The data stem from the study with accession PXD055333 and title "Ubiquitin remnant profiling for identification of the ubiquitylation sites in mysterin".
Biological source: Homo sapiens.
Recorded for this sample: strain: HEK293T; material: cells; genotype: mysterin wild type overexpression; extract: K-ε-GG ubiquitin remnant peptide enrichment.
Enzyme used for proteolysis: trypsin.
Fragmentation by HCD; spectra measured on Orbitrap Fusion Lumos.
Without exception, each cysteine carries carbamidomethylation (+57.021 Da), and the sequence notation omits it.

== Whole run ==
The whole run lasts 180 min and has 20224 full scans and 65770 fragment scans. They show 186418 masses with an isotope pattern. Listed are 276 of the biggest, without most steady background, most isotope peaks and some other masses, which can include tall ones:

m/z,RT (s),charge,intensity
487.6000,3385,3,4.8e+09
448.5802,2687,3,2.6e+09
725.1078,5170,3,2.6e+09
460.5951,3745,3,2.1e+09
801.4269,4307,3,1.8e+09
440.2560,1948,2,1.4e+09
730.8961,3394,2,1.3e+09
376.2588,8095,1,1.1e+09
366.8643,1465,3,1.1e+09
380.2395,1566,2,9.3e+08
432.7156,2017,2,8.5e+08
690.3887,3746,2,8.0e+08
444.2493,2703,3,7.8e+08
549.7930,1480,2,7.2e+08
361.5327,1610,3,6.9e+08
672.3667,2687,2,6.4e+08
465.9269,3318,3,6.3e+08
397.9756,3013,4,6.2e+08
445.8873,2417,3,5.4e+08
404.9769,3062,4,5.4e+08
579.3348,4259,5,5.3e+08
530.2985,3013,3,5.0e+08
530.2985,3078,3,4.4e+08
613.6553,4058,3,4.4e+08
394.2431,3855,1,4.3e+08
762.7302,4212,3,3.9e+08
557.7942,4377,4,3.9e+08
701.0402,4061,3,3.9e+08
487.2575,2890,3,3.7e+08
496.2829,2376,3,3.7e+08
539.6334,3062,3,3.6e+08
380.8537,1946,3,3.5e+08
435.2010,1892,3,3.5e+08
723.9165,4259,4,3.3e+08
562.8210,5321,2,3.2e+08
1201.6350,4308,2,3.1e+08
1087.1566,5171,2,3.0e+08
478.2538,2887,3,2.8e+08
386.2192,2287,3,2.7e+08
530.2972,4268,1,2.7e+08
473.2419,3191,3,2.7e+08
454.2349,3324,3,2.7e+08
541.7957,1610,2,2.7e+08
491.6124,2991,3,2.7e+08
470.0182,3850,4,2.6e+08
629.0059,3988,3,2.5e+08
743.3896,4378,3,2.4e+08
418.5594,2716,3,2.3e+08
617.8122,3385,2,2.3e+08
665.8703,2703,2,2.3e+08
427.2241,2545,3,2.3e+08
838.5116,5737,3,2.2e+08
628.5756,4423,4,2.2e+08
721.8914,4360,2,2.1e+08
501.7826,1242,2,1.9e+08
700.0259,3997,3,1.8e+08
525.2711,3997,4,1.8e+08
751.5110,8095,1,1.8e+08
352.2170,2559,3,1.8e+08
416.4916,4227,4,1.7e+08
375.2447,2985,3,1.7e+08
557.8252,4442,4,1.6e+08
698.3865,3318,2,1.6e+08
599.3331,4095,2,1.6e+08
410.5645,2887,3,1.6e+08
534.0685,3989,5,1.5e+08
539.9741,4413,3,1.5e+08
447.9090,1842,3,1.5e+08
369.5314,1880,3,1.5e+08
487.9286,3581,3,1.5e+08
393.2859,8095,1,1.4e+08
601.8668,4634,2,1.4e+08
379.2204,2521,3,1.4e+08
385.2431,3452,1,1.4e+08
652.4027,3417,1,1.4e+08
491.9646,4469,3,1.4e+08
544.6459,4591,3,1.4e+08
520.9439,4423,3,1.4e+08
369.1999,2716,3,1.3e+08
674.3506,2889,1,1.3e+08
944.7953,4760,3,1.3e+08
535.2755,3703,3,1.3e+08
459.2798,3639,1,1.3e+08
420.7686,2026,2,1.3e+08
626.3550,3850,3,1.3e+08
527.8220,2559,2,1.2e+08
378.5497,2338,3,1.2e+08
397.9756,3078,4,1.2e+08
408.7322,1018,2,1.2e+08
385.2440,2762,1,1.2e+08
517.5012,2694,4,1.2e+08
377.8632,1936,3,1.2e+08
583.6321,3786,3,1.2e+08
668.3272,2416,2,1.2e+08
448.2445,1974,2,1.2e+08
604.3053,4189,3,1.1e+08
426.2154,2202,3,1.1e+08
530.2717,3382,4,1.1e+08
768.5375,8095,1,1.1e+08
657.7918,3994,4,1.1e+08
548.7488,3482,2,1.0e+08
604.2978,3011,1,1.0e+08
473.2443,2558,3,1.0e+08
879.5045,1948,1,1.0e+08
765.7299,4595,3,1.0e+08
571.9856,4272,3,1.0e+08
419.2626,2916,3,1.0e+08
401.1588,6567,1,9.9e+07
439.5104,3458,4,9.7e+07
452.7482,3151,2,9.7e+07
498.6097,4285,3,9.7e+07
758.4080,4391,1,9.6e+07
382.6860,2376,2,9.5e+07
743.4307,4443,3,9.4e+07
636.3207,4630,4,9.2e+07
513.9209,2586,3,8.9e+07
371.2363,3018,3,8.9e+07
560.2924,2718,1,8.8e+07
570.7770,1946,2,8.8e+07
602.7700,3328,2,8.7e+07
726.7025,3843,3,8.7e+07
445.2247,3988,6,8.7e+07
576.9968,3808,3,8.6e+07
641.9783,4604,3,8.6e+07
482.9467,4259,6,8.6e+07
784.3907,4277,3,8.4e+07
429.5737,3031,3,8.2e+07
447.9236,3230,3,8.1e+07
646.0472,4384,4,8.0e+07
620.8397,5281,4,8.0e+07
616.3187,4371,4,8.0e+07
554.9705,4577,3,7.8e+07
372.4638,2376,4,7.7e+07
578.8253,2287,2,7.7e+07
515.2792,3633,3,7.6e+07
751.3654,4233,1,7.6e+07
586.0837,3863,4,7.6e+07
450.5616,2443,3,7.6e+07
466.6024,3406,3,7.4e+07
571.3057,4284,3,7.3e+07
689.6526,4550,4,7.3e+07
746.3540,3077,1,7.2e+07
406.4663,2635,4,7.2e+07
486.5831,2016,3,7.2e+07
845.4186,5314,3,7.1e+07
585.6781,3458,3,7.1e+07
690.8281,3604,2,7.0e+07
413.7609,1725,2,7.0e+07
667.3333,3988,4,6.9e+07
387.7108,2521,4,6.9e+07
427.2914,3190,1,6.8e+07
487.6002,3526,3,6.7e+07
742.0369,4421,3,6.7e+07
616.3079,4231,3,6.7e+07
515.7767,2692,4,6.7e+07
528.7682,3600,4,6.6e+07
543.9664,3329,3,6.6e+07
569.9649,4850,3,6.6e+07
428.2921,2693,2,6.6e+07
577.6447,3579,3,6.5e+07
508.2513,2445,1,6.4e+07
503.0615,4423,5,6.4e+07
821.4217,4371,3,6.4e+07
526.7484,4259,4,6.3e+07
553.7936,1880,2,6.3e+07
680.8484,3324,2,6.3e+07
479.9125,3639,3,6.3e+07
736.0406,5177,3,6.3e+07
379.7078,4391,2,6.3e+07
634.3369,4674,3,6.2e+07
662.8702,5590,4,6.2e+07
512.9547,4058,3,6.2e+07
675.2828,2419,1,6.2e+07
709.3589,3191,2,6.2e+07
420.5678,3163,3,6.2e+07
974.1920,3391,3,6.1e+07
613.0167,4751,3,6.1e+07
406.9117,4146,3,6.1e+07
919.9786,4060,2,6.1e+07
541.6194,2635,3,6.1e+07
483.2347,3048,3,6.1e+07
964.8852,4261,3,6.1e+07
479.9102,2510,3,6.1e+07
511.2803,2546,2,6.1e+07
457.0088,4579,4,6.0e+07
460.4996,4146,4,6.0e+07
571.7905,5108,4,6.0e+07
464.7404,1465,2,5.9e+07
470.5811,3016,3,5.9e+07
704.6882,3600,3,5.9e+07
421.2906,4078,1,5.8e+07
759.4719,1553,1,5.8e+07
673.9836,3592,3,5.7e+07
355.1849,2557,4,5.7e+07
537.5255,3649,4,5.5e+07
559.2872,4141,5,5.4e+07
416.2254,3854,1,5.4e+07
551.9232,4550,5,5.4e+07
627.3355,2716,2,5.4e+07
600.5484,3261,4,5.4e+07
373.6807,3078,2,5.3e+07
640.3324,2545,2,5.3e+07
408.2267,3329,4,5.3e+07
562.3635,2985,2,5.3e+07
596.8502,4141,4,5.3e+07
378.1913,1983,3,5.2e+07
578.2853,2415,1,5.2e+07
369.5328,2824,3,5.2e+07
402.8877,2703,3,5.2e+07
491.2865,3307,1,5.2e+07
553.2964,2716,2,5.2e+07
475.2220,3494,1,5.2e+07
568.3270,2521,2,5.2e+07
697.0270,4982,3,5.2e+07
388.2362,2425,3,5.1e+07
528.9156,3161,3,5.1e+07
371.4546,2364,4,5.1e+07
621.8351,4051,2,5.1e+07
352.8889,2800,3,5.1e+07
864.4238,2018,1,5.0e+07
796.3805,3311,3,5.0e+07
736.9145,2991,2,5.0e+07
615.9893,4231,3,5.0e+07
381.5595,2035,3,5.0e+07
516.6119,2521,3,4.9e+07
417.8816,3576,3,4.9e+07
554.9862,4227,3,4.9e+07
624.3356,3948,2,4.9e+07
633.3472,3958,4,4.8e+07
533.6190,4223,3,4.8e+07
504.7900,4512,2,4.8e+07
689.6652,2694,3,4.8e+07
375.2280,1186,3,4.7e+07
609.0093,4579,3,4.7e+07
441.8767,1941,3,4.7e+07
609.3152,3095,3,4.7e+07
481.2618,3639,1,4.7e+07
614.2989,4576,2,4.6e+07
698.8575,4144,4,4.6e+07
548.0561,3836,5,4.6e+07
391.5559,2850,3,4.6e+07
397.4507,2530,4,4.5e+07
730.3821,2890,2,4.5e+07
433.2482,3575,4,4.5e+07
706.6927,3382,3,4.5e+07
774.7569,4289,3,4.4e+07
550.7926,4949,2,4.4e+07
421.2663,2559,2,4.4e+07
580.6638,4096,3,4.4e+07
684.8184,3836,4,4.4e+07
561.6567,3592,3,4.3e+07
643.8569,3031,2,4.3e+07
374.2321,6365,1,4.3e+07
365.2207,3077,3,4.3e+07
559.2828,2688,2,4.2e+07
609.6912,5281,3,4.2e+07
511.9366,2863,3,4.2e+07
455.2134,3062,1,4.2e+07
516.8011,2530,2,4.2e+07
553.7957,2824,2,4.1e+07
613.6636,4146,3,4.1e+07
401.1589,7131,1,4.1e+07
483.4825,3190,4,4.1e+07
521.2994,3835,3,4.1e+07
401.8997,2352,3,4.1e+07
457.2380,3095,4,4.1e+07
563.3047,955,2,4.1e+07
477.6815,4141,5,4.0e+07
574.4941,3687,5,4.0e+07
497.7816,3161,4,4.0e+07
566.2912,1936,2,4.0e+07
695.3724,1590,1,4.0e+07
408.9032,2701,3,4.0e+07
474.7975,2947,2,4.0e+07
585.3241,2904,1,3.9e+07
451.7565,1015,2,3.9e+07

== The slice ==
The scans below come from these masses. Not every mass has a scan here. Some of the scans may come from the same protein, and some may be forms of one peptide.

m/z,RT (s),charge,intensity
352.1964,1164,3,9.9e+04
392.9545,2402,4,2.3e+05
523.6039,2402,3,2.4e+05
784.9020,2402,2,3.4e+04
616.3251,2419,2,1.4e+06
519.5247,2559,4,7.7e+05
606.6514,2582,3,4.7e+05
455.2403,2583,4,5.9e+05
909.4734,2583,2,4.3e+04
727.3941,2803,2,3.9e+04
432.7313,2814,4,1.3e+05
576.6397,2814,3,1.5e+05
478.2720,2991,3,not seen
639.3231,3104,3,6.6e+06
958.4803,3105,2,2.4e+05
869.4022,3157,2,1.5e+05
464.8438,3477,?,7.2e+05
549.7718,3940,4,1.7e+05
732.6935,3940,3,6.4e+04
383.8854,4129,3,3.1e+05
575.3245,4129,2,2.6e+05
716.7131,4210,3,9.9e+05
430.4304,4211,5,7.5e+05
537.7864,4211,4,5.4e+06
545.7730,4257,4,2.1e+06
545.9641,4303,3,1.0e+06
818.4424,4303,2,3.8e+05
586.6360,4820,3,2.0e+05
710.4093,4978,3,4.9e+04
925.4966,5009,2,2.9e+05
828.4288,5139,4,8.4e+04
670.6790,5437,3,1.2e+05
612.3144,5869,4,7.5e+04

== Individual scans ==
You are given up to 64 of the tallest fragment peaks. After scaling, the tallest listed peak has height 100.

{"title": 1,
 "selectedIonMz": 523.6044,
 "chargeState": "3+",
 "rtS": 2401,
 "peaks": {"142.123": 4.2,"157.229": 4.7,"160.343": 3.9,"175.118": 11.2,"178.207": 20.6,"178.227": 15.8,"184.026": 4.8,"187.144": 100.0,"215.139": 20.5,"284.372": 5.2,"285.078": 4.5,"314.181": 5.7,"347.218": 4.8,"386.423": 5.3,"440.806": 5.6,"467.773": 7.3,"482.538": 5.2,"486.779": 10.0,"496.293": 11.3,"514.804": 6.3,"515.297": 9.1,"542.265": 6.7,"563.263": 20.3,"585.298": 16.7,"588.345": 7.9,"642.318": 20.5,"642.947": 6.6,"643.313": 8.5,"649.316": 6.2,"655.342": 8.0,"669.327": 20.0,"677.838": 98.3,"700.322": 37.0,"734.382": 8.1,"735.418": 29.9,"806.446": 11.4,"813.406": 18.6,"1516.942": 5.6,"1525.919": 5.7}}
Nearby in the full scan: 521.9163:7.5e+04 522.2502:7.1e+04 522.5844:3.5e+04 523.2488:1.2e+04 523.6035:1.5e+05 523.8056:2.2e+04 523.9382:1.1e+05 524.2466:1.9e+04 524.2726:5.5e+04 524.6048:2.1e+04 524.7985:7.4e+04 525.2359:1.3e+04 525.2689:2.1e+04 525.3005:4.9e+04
Best candidate: TLANNK(gg)LHQMER (very high)
Source protein: HAUS augmin-like complex subunit 3 (HAUS3, Q68CZ6)
Ions assigned: 187.14 -> a2, 677.84 -> y10++, 700.32 -> y5, 215.14 -> b2, 642.32 -> y9++, 563.26 -> y4, 669.33 -> y10-NH3++, 813.41 -> y6, 585.30 -> y8++, 175.12 -> y1, 734.38 -> y11++

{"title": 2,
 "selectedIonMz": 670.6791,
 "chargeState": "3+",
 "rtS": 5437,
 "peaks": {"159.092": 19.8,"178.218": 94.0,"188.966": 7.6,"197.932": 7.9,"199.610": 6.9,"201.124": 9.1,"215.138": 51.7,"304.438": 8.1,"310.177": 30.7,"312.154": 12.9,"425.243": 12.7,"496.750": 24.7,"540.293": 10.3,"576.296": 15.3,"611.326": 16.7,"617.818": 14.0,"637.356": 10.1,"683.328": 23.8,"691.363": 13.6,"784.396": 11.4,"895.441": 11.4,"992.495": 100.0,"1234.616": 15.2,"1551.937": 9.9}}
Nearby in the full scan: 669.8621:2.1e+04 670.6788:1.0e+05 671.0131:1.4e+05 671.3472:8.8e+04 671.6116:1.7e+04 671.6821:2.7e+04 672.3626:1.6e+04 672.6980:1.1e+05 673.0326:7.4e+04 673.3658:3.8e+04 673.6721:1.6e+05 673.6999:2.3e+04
Best candidate: EISLWFK(gg)PEELVDYK (very high)
Source protein: Isoform 3 of Nucleoside diphosphate kinase B (NME2, P22392-2) (or a close relative)
Ions assigned: 992.50 -> y8, 215.14 -> a2, 310.18 -> y2, 496.75 -> y8++, 683.33 -> PEELVD internal, 159.09 -> Imm-W, 611.33 -> b5-H2O, 576.30 -> WFK(gg) internal, 1234.62 -> y9, 617.82 -> y9++, 691.36 -> y10++, 312.15 -> b3-H2O, 425.24 -> b4-H2O, 784.40 -> y11++, 895.44 -> y7, 637.36 -> y5, 201.12 -> IS internal

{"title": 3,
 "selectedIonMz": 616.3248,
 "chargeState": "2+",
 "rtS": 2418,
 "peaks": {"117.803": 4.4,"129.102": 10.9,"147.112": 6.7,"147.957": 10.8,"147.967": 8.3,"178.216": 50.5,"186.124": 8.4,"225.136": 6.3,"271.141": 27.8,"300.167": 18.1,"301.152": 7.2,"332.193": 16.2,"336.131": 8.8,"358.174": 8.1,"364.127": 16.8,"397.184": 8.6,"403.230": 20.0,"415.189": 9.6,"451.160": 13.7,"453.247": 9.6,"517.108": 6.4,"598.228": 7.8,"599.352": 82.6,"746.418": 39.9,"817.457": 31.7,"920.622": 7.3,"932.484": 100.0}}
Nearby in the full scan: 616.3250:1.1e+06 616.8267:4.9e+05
Best candidate: GK(gg)DAFPVAGQK (very high)
Source protein: UV excision repair protein RAD23 homolog B (RAD23B, P54727)
Ions assigned: 932.48 -> y9, 599.35 -> y6, 746.42 -> y7, 817.46 -> y8, 403.23 -> y4, 300.17 -> b2, 332.19 -> y3, 129.10 -> y1-H2O, 453.25 -> PVAGQ internal, 397.18 -> b3-H2O, 358.17 -> K(gg)D internal, 147.11 -> y1

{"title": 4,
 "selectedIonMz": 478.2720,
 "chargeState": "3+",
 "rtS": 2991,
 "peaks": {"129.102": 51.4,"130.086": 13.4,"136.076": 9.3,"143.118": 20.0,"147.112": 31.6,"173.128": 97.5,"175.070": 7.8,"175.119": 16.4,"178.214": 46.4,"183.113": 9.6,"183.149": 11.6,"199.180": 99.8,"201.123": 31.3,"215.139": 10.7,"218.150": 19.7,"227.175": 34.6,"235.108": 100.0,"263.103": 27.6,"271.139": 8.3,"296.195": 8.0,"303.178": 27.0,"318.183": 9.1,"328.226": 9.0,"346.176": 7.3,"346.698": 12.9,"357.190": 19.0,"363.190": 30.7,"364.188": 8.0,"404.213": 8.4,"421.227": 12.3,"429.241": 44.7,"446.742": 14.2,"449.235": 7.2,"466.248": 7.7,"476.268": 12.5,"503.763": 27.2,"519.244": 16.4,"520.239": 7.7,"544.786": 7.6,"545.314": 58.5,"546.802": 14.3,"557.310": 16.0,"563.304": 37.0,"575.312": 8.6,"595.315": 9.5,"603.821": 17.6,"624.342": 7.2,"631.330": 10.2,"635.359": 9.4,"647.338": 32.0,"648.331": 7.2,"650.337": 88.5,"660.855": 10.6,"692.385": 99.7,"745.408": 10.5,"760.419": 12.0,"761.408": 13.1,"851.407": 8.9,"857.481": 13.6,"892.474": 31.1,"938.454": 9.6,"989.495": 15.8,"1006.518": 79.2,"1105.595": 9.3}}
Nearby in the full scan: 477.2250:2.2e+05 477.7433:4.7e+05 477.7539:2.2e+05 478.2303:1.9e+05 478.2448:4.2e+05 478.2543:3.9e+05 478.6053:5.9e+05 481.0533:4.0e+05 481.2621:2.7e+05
Best candidate: LLTVNK(gg)SSLSEK (very high)
Source protein: Ubiquitin carboxyl-terminal hydrolase 10 (USP10, Q14694)
Ions assigned: 199.18 -> a2, 650.34 -> y6, 1006.52 -> y8, 129.10 -> y1-H2O, 563.30 -> y5, 227.18 -> b2, 147.11 -> y1, 892.47 -> y7, 363.19 -> y3, 503.76 -> y8++, 603.82 -> y10++, 989.50 -> y8-NH3, 446.74 -> y7++, 130.09 -> y1-NH3, 476.27 -> y4, 1105.60 -> y9, 328.23 -> b3, 544.79 -> y9-NH3++

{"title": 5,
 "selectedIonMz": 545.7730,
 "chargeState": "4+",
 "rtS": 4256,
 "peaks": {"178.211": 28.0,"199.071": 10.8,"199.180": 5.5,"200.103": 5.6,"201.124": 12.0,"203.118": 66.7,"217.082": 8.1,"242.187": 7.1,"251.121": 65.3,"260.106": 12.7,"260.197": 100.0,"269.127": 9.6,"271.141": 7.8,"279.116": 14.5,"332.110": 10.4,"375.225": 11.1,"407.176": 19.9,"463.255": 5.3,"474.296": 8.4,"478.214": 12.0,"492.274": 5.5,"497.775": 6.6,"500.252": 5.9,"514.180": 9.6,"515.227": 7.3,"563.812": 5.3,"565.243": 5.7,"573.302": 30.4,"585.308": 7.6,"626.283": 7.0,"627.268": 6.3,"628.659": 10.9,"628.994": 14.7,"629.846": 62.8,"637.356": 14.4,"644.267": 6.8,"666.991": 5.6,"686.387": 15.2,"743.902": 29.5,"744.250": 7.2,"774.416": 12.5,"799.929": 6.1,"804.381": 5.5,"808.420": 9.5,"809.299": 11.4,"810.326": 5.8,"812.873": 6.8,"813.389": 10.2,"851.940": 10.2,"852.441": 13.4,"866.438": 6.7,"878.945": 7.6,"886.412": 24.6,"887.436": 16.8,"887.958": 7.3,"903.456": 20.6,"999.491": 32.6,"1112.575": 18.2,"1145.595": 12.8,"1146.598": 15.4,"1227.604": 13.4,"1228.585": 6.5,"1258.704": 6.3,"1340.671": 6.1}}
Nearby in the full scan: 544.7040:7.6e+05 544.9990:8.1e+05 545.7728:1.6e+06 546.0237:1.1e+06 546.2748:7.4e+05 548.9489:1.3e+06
Best candidate: FMQASEDLLK(gg)EHYVDLK (very high)
Source protein: Isoform 3 of Nucleoside diphosphate kinase B (NME2, P22392-2) (or a close relative)
Ions assigned: 260.20 -> y2, 251.12 -> a2, 629.85 -> y9++, 573.30 -> y8++, 743.90 -> y11++, 903.46 -> y7, 407.18 -> b3, 1146.60 -> y8 isotope, 686.39 -> y10++, 279.12 -> b2, 637.36 -> y5, 852.44 -> y13++ isotope, 1145.60 -> y8, 260.11 -> MQ internal, 774.42 -> y6, 478.21 -> b4, 375.23 -> y3, 199.07 -> SE-H2O internal, 332.11 -> SED internal, 851.94 -> y13++, 808.42 -> y12++, 474.30 -> y4, 217.08 -> SE internal, 878.95 -> y14-NH3++, 515.23 -> HYVD internal, 242.19 -> y2-H2O, 565.24 -> b5, 200.10 -> QA internal

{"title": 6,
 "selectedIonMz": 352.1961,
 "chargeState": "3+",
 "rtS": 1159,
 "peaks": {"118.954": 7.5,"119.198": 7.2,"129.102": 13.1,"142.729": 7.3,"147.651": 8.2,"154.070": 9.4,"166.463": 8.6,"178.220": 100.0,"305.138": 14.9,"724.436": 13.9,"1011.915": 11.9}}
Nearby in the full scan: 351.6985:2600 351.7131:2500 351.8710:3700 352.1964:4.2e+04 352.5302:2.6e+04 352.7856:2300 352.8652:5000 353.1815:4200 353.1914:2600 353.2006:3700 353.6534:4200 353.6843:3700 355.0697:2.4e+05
Best candidate: not identified

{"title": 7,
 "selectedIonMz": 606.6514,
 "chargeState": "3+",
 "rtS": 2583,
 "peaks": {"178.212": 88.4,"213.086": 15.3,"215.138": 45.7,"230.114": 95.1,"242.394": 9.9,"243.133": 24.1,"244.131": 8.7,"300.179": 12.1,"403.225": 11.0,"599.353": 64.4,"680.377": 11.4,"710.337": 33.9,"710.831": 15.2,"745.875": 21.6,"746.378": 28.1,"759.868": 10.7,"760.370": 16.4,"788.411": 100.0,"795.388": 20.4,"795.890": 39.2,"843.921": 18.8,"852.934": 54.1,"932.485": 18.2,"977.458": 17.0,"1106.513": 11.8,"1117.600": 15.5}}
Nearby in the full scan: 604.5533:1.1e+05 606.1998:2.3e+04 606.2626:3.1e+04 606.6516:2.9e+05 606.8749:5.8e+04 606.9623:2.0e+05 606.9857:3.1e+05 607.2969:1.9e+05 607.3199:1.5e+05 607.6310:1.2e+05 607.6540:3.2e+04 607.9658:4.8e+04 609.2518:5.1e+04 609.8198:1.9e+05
Compared with scan 3, this peptide measures about 586.30 Da heavier. Recurring here: scan 3's y4, y6 and y9.
Best candidate: IESEK(gg)GKDAFPVAGQK (high); else IESEKGK(gg)DAFPVAGQK (very low)
Same sequence; the site is what is uncertain.
Source protein: UV excision repair protein RAD23 homolog B (RAD23B, P54727)
Ions assigned under the best match: 788.41 -> y14++, 599.35 -> y6, 852.93 -> y15++, 215.14 -> a2, 243.13 -> b2, 843.92 -> y15-H2O++, 932.49 -> y9, 1117.60 -> y11, 300.18 -> y6++, 680.38 -> y12++, 403.23 -> y4, 244.13 -> KD internal

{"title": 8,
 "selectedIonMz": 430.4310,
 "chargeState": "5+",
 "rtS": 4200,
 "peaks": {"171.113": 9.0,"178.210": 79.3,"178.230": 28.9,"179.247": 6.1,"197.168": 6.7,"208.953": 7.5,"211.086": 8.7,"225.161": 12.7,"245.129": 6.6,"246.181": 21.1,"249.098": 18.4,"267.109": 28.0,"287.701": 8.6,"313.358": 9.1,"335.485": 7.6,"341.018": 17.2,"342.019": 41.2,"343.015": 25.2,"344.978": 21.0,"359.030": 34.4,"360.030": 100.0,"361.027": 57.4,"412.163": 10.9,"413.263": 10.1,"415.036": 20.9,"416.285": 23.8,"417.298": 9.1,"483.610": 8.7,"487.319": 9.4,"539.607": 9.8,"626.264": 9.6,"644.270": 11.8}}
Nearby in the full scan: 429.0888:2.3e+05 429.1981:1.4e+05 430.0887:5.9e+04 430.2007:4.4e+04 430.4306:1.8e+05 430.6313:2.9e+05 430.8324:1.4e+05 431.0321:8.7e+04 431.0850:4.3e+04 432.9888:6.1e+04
Best candidate: EHYVDLK(gg)DRPFFAGLVK (high)
Source protein: Isoform 3 of Nucleoside diphosphate kinase B (NME2, P22392-2) (or a close relative)
Ions assigned: 267.11 -> b2, 416.29 -> y4, 246.18 -> y2, 249.10 -> b2-H2O, 644.27 -> b5, 412.16 -> b3-H2O, 626.26 -> b5-H2O, 487.32 -> y5

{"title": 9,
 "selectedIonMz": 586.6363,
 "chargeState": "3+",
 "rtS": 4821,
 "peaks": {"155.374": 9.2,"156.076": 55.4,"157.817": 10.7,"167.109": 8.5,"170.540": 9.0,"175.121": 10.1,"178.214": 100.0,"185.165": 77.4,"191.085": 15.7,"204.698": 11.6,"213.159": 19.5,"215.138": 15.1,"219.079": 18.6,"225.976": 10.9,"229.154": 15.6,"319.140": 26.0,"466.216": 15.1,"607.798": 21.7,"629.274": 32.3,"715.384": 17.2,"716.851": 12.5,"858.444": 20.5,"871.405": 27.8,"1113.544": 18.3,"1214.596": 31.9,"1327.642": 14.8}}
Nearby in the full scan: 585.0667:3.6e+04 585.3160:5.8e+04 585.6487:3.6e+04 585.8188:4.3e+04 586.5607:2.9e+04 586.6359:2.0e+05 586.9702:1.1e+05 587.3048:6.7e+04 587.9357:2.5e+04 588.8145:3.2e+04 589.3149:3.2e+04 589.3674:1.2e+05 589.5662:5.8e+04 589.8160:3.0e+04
Best candidate: IVSMLTK(gg)ELYFYH (very high)
Source protein: Caspase-3 (CASP3, P42574)
Ions assigned: 185.17 -> a2, 156.08 -> y1, 629.27 -> y4, 1214.60 -> y8, 871.41 -> y6, 319.14 -> y2, 607.80 -> y8++, 213.16 -> b2, 219.08 -> SM internal, 1113.54 -> y7, 191.09 -> SM-CO internal, 466.22 -> y3, 215.14 -> LT internal, 1327.64 -> y9

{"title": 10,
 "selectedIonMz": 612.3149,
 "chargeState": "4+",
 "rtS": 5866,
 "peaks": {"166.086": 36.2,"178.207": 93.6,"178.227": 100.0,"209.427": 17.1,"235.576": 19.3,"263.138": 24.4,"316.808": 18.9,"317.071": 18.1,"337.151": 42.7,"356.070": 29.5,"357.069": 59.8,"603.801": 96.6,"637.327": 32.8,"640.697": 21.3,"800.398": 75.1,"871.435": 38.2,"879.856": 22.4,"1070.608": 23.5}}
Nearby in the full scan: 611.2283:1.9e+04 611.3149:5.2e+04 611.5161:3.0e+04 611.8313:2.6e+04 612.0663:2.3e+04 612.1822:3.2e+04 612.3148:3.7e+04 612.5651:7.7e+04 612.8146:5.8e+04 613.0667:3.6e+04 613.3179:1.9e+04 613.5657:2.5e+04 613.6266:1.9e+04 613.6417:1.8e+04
Best candidate: unknown

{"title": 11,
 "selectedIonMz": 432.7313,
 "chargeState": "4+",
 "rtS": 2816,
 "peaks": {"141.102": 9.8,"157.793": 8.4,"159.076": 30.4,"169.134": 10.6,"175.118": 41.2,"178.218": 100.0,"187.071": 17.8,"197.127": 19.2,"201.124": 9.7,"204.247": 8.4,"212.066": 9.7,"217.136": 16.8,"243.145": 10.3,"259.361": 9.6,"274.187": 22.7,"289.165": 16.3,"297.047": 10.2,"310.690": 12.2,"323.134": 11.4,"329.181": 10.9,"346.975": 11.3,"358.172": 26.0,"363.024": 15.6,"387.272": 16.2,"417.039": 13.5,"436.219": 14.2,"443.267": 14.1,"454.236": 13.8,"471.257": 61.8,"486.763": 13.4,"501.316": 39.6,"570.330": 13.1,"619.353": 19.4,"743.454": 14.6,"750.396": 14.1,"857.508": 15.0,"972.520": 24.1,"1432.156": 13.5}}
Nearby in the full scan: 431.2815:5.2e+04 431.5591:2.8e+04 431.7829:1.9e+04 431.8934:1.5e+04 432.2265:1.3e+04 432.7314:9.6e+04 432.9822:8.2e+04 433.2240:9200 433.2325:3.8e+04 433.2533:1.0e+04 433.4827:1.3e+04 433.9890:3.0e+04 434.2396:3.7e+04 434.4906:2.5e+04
Best candidate: KNDLVDADNK(gg)NLVR (very high)
Source protein: Eukaryotic translation initiation factor 2D (EIF2D, P41214)
Ions assigned: 471.26 -> b4, 175.12 -> y1, 501.32 -> y4, 159.08 -> DA-CO internal, 358.17 -> b3, 972.52 -> y7, 274.19 -> y2, 187.07 -> DA internal, 387.27 -> y3, 857.51 -> y6, 743.45 -> y5, 436.22 -> b8++, 454.24 -> b4-NH3, 486.76 -> y7++, 570.33 -> b5, 243.15 -> b2

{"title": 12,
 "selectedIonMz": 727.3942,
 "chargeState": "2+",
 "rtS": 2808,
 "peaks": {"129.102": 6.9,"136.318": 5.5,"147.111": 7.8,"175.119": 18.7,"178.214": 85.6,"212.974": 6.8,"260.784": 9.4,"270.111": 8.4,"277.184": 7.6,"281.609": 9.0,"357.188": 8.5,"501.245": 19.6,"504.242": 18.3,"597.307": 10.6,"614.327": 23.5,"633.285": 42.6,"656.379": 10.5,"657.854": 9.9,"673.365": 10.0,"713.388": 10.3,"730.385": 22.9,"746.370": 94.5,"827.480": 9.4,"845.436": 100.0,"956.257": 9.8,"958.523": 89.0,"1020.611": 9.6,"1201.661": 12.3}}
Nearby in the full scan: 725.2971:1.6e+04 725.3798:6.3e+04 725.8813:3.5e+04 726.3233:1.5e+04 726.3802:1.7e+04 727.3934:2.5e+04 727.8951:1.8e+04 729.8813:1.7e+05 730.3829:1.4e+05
Best candidate: unassigned

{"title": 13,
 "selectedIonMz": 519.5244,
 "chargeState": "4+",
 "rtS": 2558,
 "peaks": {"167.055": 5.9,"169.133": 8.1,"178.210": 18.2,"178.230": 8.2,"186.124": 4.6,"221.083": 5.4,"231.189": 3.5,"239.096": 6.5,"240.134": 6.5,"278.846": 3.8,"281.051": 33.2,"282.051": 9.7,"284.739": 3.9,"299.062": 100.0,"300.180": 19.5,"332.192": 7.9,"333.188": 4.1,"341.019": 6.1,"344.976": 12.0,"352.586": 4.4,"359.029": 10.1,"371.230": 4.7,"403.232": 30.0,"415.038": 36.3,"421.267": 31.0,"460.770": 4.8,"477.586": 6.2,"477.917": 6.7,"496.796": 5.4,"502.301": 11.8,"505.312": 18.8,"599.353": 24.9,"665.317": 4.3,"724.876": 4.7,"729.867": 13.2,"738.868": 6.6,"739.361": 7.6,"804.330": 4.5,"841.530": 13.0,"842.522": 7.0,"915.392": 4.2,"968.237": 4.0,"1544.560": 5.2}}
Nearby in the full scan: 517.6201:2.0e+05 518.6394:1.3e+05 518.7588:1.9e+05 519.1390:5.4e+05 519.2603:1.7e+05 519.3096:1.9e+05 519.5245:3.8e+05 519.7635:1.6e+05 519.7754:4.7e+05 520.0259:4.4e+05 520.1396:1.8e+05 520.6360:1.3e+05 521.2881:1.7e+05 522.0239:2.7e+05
Best candidate: EKIESEKGK(gg)DAFPVAGQK (low); else EKIESEK(gg)GKDAFPVAGQK (low)
Same sequence; the site is what is uncertain.
Source protein: UV excision repair protein RAD23 homolog B (RAD23B, P54727)
Ions assigned under the best match: 403.23 -> y4, 599.35 -> y6, 300.18 -> y6++, 729.87 -> b12-H2O++, 502.30 -> y5, 332.19 -> y3, 738.87 -> b12++, 240.13 -> b2-H2O, 371.23 -> b3

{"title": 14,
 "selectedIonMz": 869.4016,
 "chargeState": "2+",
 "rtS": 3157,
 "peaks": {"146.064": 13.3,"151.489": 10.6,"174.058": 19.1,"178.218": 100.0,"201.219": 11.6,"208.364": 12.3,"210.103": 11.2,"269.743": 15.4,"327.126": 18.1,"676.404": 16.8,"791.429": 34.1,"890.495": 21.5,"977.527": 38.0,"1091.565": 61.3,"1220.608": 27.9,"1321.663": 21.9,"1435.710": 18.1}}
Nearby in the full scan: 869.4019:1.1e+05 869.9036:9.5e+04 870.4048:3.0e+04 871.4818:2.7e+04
Best candidate: (ac)-MENTENSVDSK(gg)SIK (high); else (ac)-MENTENSVDSKSIK(gg) (very low)
Same sequence; the site is what is uncertain.
Source protein: Caspase-3 (CASP3, P42574)
Ions assigned under the best match: 1091.57 -> y9, 977.53 -> y8, 791.43 -> y6, 1220.61 -> y10, 1321.66 -> y11, 890.50 -> y7, 174.06 -> b1, 1435.71 -> y12, 676.40 -> y5, 146.06 -> a1

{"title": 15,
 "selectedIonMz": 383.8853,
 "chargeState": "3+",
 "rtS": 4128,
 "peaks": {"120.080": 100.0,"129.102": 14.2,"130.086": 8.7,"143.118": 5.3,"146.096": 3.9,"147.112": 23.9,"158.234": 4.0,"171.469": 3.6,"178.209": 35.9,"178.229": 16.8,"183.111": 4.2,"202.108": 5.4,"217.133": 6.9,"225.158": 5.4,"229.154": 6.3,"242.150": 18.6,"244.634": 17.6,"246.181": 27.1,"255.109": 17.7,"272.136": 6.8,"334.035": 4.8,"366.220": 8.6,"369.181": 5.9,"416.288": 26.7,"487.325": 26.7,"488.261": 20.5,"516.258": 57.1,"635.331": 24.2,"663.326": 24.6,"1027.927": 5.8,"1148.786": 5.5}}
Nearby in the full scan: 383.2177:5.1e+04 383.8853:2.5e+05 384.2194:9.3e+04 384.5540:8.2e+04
Compared with scan 8, the neutral mass is about 998.48 Da lighter. Recurring here: scan 8's y2, y4 and y5.
Best candidate: DRPFFAGLVK (very high)
Source protein: Isoform 3 of Nucleoside diphosphate kinase B (NME2, P22392-2) (or a close relative)
Ions assigned: 120.08 -> Imm-F, 516.26 -> b4, 246.18 -> y2, 416.29 -> y4, 487.33 -> y5, 663.33 -> b5, 635.33 -> a5, 147.11 -> y1, 488.26 -> a4, 242.15 -> AGL internal, 255.11 -> b2-NH3, 129.10 -> y1-H2O, 130.09 -> y1-NH3, 272.14 -> b2, 229.15 -> y2-NH3

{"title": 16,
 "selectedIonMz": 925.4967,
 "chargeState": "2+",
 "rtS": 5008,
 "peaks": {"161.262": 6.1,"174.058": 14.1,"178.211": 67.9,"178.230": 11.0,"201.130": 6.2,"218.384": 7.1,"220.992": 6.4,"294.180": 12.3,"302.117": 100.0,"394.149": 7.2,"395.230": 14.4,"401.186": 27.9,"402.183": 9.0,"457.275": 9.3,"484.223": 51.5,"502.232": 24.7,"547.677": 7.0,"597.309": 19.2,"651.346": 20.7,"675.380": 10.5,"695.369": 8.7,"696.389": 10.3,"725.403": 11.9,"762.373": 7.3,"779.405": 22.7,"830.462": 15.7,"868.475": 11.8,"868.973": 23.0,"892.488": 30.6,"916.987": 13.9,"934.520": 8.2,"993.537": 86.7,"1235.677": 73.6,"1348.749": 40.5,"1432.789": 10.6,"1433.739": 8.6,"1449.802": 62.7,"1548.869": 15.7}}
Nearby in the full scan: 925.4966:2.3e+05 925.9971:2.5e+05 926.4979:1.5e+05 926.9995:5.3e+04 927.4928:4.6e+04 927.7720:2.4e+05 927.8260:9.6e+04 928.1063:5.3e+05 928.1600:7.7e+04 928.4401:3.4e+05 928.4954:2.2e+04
Best candidate: (ac)-MQVTLK(gg)TLQQQTFK (very high)
Source protein: UV excision repair protein RAD23 homolog B (RAD23B, P54727)
Ions assigned: 302.12 -> b2, 993.54 -> y8, 1235.68 -> y9, 1449.80 -> y11, 484.22 -> b4-H2O, 1348.75 -> y10, 892.49 -> y7, 401.19 -> b3, 502.23 -> b4, 779.41 -> y6, 651.35 -> y5, 597.31 -> b5-H2O, 830.46 -> y13-NH3++, 1548.87 -> y12, 395.23 -> y3, 174.06 -> b1, 916.99 -> p-NH3++, 294.18 -> y2, 725.40 -> y11++, 1432.79 -> y11-NH3, 457.28 -> TLK(gg) internal, 762.37 -> y6-NH3

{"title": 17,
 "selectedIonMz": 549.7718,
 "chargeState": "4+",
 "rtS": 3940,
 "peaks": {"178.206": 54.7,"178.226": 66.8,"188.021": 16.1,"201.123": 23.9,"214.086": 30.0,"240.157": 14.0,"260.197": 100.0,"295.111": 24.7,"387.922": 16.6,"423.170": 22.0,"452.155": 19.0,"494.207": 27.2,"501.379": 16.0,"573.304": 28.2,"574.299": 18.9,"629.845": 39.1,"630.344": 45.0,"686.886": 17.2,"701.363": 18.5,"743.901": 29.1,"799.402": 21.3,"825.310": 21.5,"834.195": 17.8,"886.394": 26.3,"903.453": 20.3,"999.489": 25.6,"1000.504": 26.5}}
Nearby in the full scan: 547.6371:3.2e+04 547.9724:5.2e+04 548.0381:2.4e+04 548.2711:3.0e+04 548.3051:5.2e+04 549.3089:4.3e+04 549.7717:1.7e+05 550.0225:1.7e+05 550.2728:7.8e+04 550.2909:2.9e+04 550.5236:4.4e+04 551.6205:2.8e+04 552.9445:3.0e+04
Compared with scan 5, the neutral mass is about 16.00 Da heavier. Shared peaks include scan 5's y2, y7, y8++, y9++ and y11++. Moved by the same mass: scan 5's b2 to 295.11, b3 to 423.17, b4 to 494.21.
Best candidate: FM(ox)QASEDLLK(gg)EHYVDLK (very high)
Source protein: Isoform 3 of Nucleoside diphosphate kinase B (NME2, P22392-2) (or a close relative)
Ions assigned: 260.20 -> y2, 630.34 -> y9++ isotope, 629.85 -> y9++, 743.90 -> y11++, 573.30 -> y8++, 494.21 -> b4, 295.11 -> b2, 423.17 -> b3, 825.31 -> b7, 903.45 -> y7

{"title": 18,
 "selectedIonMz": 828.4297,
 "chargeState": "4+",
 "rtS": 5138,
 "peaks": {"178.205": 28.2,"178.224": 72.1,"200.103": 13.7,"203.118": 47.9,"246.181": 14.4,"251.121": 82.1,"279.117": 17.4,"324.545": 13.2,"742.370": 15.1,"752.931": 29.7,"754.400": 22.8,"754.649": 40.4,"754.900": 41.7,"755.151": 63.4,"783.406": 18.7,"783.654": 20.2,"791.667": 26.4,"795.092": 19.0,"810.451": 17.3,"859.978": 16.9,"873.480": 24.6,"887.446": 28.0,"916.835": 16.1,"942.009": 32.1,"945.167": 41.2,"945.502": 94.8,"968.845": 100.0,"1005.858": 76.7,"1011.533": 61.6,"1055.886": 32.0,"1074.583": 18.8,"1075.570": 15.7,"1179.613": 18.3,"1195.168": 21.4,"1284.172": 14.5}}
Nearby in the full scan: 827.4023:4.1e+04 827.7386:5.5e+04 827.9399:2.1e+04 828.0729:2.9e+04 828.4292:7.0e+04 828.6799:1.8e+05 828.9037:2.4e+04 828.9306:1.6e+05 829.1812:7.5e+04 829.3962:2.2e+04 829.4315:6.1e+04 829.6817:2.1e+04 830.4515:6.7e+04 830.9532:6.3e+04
Best candidate: FMQASEDLLKEHYVDLK(gg)DRPFFAGLVK (moderate); else FMQASEDLLKEHYVDLKDRPFFAGLVK(gg) (very low)
Same sequence; the site is what is uncertain.
Source protein: Isoform 3 of Nucleoside diphosphate kinase B (NME2, P22392-2) (or a close relative)
Ions assigned under the best match: 968.85 -> y24+++, 945.50 -> y23+++ isotope, 251.12 -> a2, 1011.53 -> y25+++, 945.17 -> y23+++, 752.93 -> y12++, 791.67 -> y26++++, 1195.17 -> y19++, 1074.58 -> y17++, 279.12 -> b2, 810.45 -> y13++, 859.98 -> y14++, 246.18 -> y2

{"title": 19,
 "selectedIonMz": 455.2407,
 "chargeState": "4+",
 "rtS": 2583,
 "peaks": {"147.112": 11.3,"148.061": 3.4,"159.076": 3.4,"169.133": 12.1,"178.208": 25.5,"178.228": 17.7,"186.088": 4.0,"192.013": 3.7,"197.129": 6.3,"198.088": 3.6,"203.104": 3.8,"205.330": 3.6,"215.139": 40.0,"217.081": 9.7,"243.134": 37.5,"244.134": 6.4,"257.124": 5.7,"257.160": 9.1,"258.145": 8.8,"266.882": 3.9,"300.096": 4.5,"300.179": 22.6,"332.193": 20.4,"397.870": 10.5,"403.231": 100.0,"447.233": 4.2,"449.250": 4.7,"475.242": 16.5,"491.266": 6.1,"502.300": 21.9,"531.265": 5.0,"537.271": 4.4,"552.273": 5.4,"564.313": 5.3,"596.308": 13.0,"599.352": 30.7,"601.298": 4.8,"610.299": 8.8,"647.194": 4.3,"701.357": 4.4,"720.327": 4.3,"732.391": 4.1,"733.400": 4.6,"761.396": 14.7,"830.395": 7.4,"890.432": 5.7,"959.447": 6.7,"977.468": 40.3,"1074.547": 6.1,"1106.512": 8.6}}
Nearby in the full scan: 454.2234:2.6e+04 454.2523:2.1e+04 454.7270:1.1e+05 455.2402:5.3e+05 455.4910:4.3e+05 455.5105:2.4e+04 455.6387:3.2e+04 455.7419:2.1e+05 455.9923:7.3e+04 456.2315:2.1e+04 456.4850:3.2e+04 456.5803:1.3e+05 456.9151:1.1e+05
Best candidate: IESEK(gg)GKDAFPVAGQK (low); else IESEKGK(gg)DAFPVAGQK (low)
Same sequence; the site is what is uncertain.
Source protein: UV excision repair protein RAD23 homolog B (RAD23B, P54727)
Ions assigned under the best match: 403.23 -> y4, 215.14 -> a2, 243.13 -> b2, 599.35 -> y6, 300.18 -> y6++, 502.30 -> y5, 332.19 -> y3, 169.13 -> PV-CO internal, 147.11 -> y1, 217.08 -> ES internal, 257.16 -> y2-H2O, 610.30 -> b10++, 258.15 -> y2-NH3, 197.13 -> PV internal, 257.12 -> AGQ internal, 601.30 -> b10-H2O++, 186.09 -> GQ internal

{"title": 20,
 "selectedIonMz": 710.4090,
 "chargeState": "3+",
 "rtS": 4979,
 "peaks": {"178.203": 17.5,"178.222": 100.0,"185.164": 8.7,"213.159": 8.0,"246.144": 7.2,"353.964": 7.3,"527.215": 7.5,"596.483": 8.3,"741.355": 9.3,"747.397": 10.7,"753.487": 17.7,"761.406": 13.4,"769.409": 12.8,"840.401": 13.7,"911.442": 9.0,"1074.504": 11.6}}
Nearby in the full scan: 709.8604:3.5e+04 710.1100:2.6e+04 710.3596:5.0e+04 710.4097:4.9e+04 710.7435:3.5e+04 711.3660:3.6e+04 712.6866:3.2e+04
Best candidate: not identified

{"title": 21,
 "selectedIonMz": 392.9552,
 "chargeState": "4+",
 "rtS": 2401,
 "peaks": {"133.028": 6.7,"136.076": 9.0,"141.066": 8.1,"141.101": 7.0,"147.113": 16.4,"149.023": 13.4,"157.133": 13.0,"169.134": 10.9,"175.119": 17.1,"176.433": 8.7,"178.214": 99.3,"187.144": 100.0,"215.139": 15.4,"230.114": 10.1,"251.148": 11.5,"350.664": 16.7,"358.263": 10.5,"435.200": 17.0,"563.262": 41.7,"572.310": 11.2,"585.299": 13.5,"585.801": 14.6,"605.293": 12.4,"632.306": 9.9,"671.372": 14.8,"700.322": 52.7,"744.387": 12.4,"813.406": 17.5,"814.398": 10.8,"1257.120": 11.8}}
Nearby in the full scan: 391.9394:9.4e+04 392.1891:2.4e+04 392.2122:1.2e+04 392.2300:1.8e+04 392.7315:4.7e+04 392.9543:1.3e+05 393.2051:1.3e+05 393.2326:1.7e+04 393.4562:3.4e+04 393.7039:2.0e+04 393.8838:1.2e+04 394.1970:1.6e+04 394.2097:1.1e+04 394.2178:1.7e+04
Same neutral mass as scan 1, at another charge and at about the same time. The peaks in common include that scan's b2, y1, y4, y5, y6 and y8++.
Best candidate: TLANNK(gg)LHQMER (very high)
Source protein: HAUS augmin-like complex subunit 3 (HAUS3, Q68CZ6)
Ions assigned: 187.14 -> a2, 700.32 -> y5, 563.26 -> y4, 813.41 -> y6, 175.12 -> y1, 435.20 -> y3, 350.66 -> y5++, 215.14 -> b2, 585.80 -> y8++ isotope, 585.30 -> y8++

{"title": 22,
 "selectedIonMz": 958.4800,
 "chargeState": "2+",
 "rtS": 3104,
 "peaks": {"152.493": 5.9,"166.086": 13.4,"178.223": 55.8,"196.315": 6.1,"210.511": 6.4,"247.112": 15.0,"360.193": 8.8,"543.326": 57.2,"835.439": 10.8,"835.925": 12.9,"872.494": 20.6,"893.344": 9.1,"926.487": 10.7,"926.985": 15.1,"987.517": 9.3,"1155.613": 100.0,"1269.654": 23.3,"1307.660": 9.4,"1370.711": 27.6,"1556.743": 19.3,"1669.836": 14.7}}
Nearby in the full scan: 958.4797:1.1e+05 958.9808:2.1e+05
Best candidate: VM(ox)LGETNPADSK(gg)PGTIR (very high)
Source protein: Isoform 3 of Nucleoside diphosphate kinase B (NME2, P22392-2) (or a close relative)
Ions assigned: 1155.61 -> y10, 543.33 -> y5, 1370.71 -> y12, 1269.65 -> y11, 872.49 -> y7, 1556.74 -> y14, 926.99 -> p-CH4SO++ isotope, 247.11 -> b2, 1669.84 -> y15, 835.44 -> y15++, 926.49 -> p-CH4SO++, 987.52 -> y8, 360.19 -> b3

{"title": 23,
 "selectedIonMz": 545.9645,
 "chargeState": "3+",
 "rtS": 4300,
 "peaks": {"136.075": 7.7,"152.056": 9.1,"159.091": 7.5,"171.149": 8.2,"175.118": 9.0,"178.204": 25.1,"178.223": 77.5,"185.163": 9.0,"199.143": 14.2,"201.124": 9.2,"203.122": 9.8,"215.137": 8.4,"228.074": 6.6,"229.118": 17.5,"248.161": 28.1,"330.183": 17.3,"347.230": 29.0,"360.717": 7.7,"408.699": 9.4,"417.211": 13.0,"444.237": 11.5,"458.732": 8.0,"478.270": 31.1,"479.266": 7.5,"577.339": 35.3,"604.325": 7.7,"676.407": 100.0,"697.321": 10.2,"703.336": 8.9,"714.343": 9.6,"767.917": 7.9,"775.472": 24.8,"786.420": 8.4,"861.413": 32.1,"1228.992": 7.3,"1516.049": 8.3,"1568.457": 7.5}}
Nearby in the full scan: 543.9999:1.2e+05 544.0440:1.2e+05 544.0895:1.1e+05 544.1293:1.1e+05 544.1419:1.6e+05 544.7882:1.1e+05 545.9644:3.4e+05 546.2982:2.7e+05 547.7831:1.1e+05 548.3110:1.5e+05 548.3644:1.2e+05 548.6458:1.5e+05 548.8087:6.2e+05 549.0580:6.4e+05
Best candidate: IDEK(gg)NFVVVMVTK (very high)
Source protein: UV excision repair protein RAD23 homolog B (RAD23B, P54727) (or a close relative)
Ions assigned: 676.41 -> y6, 577.34 -> y5, 861.41 -> b6, 478.27 -> y4, 347.23 -> y3, 248.16 -> y2, 775.47 -> y7, 229.12 -> b2, 330.18 -> VVM internal, 199.14 -> VV internal, 697.32 -> b5-NH3, 714.34 -> b5, 201.12 -> a2, 171.15 -> VV-CO internal

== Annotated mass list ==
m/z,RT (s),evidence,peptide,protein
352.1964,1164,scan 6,not assigned,-
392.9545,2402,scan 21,TLANNK(gg)LHQMER,HAUS3
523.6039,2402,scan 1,TLANNK(gg)LHQMER,HAUS3
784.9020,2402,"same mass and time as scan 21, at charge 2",TLANNK(gg)LHQMER,HAUS3
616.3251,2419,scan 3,GK(gg)DAFPVAGQK,RAD23B
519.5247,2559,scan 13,EKIESEKGK(gg)DAFPVAGQK (site uncertain),RAD23B
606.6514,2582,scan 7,IESEK(gg)GKDAFPVAGQK (site uncertain),RAD23B
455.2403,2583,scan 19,IESEK(gg)GKDAFPVAGQK (site uncertain),RAD23B
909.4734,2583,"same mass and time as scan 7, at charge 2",IESEK(gg)GKDAFPVAGQK (site uncertain),RAD23B
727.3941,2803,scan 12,not assigned,-
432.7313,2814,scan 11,KNDLVDADNK(gg)NLVR,EIF2D
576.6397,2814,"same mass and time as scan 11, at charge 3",KNDLVDADNK(gg)NLVR,EIF2D
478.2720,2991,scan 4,LLTVNK(gg)SSLSEK,USP10
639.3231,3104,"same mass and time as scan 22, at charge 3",VM(ox)LGETNPADSK(gg)PGTIR,NME2 (or a close relative)
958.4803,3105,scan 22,VM(ox)LGETNPADSK(gg)PGTIR,NME2 (or a close relative)
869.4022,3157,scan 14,(ac)-MENTENSVDSK(gg)SIK (site uncertain),CASP3
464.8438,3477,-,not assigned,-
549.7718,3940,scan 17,FM(ox)QASEDLLK(gg)EHYVDLK,NME2 (or a close relative)
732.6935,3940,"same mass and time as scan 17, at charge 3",FM(ox)QASEDLLK(gg)EHYVDLK,NME2 (or a close relative)
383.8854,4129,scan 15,DRPFFAGLVK,NME2 (or a close relative)
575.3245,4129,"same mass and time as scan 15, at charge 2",DRPFFAGLVK,NME2 (or a close relative)
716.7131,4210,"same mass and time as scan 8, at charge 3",EHYVDLK(gg)DRPFFAGLVK,NME2 (or a close relative)
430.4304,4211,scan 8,EHYVDLK(gg)DRPFFAGLVK,NME2 (or a close relative)
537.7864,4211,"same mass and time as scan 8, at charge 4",EHYVDLK(gg)DRPFFAGLVK,NME2 (or a close relative)
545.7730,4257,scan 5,FMQASEDLLK(gg)EHYVDLK,NME2 (or a close relative)
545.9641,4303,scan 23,IDEK(gg)NFVVVMVTK,RAD23B (or a close relative)
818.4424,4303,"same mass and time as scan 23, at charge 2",IDEK(gg)NFVVVMVTK,RAD23B (or a close relative)
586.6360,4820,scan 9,IVSMLTK(gg)ELYFYH,CASP3
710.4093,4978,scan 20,not assigned,-
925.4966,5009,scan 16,(ac)-MQVTLK(gg)TLQQQTFK,RAD23B
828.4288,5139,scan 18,FMQASEDLLKEHYVDLK(gg)DRPFFAGLVK (site uncertain),NME2 (or a close relative)
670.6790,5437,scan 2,EISLWFK(gg)PEELVDYK,NME2 (or a close relative)
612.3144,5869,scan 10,not assigned,-

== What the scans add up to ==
- Scans 2, 5, 8, 15, 17, 18 and 22: 6 peptides of Isoform 3 of Nucleoside diphosphate kinase B (NME2, P22392-2). These scans cover residues 40-66, 89-105 and 244-258 of its 267 residues. Each could also come from a close relative.
- Scans 3, 7, 13, 16, 19 and 23: 5 peptides of UV excision repair protein RAD23 homolog B (RAD23B, P54727). These scans cover residues 1-14, 28-45 and 64-76 of its 409 residues. 1 of the peptides could also come from a close relative.
- Scans 9 and 14: 2 peptides of Caspase-3 (CASP3, P42574). These scans cover residues 1-14 and 265-277 of its 277 residues.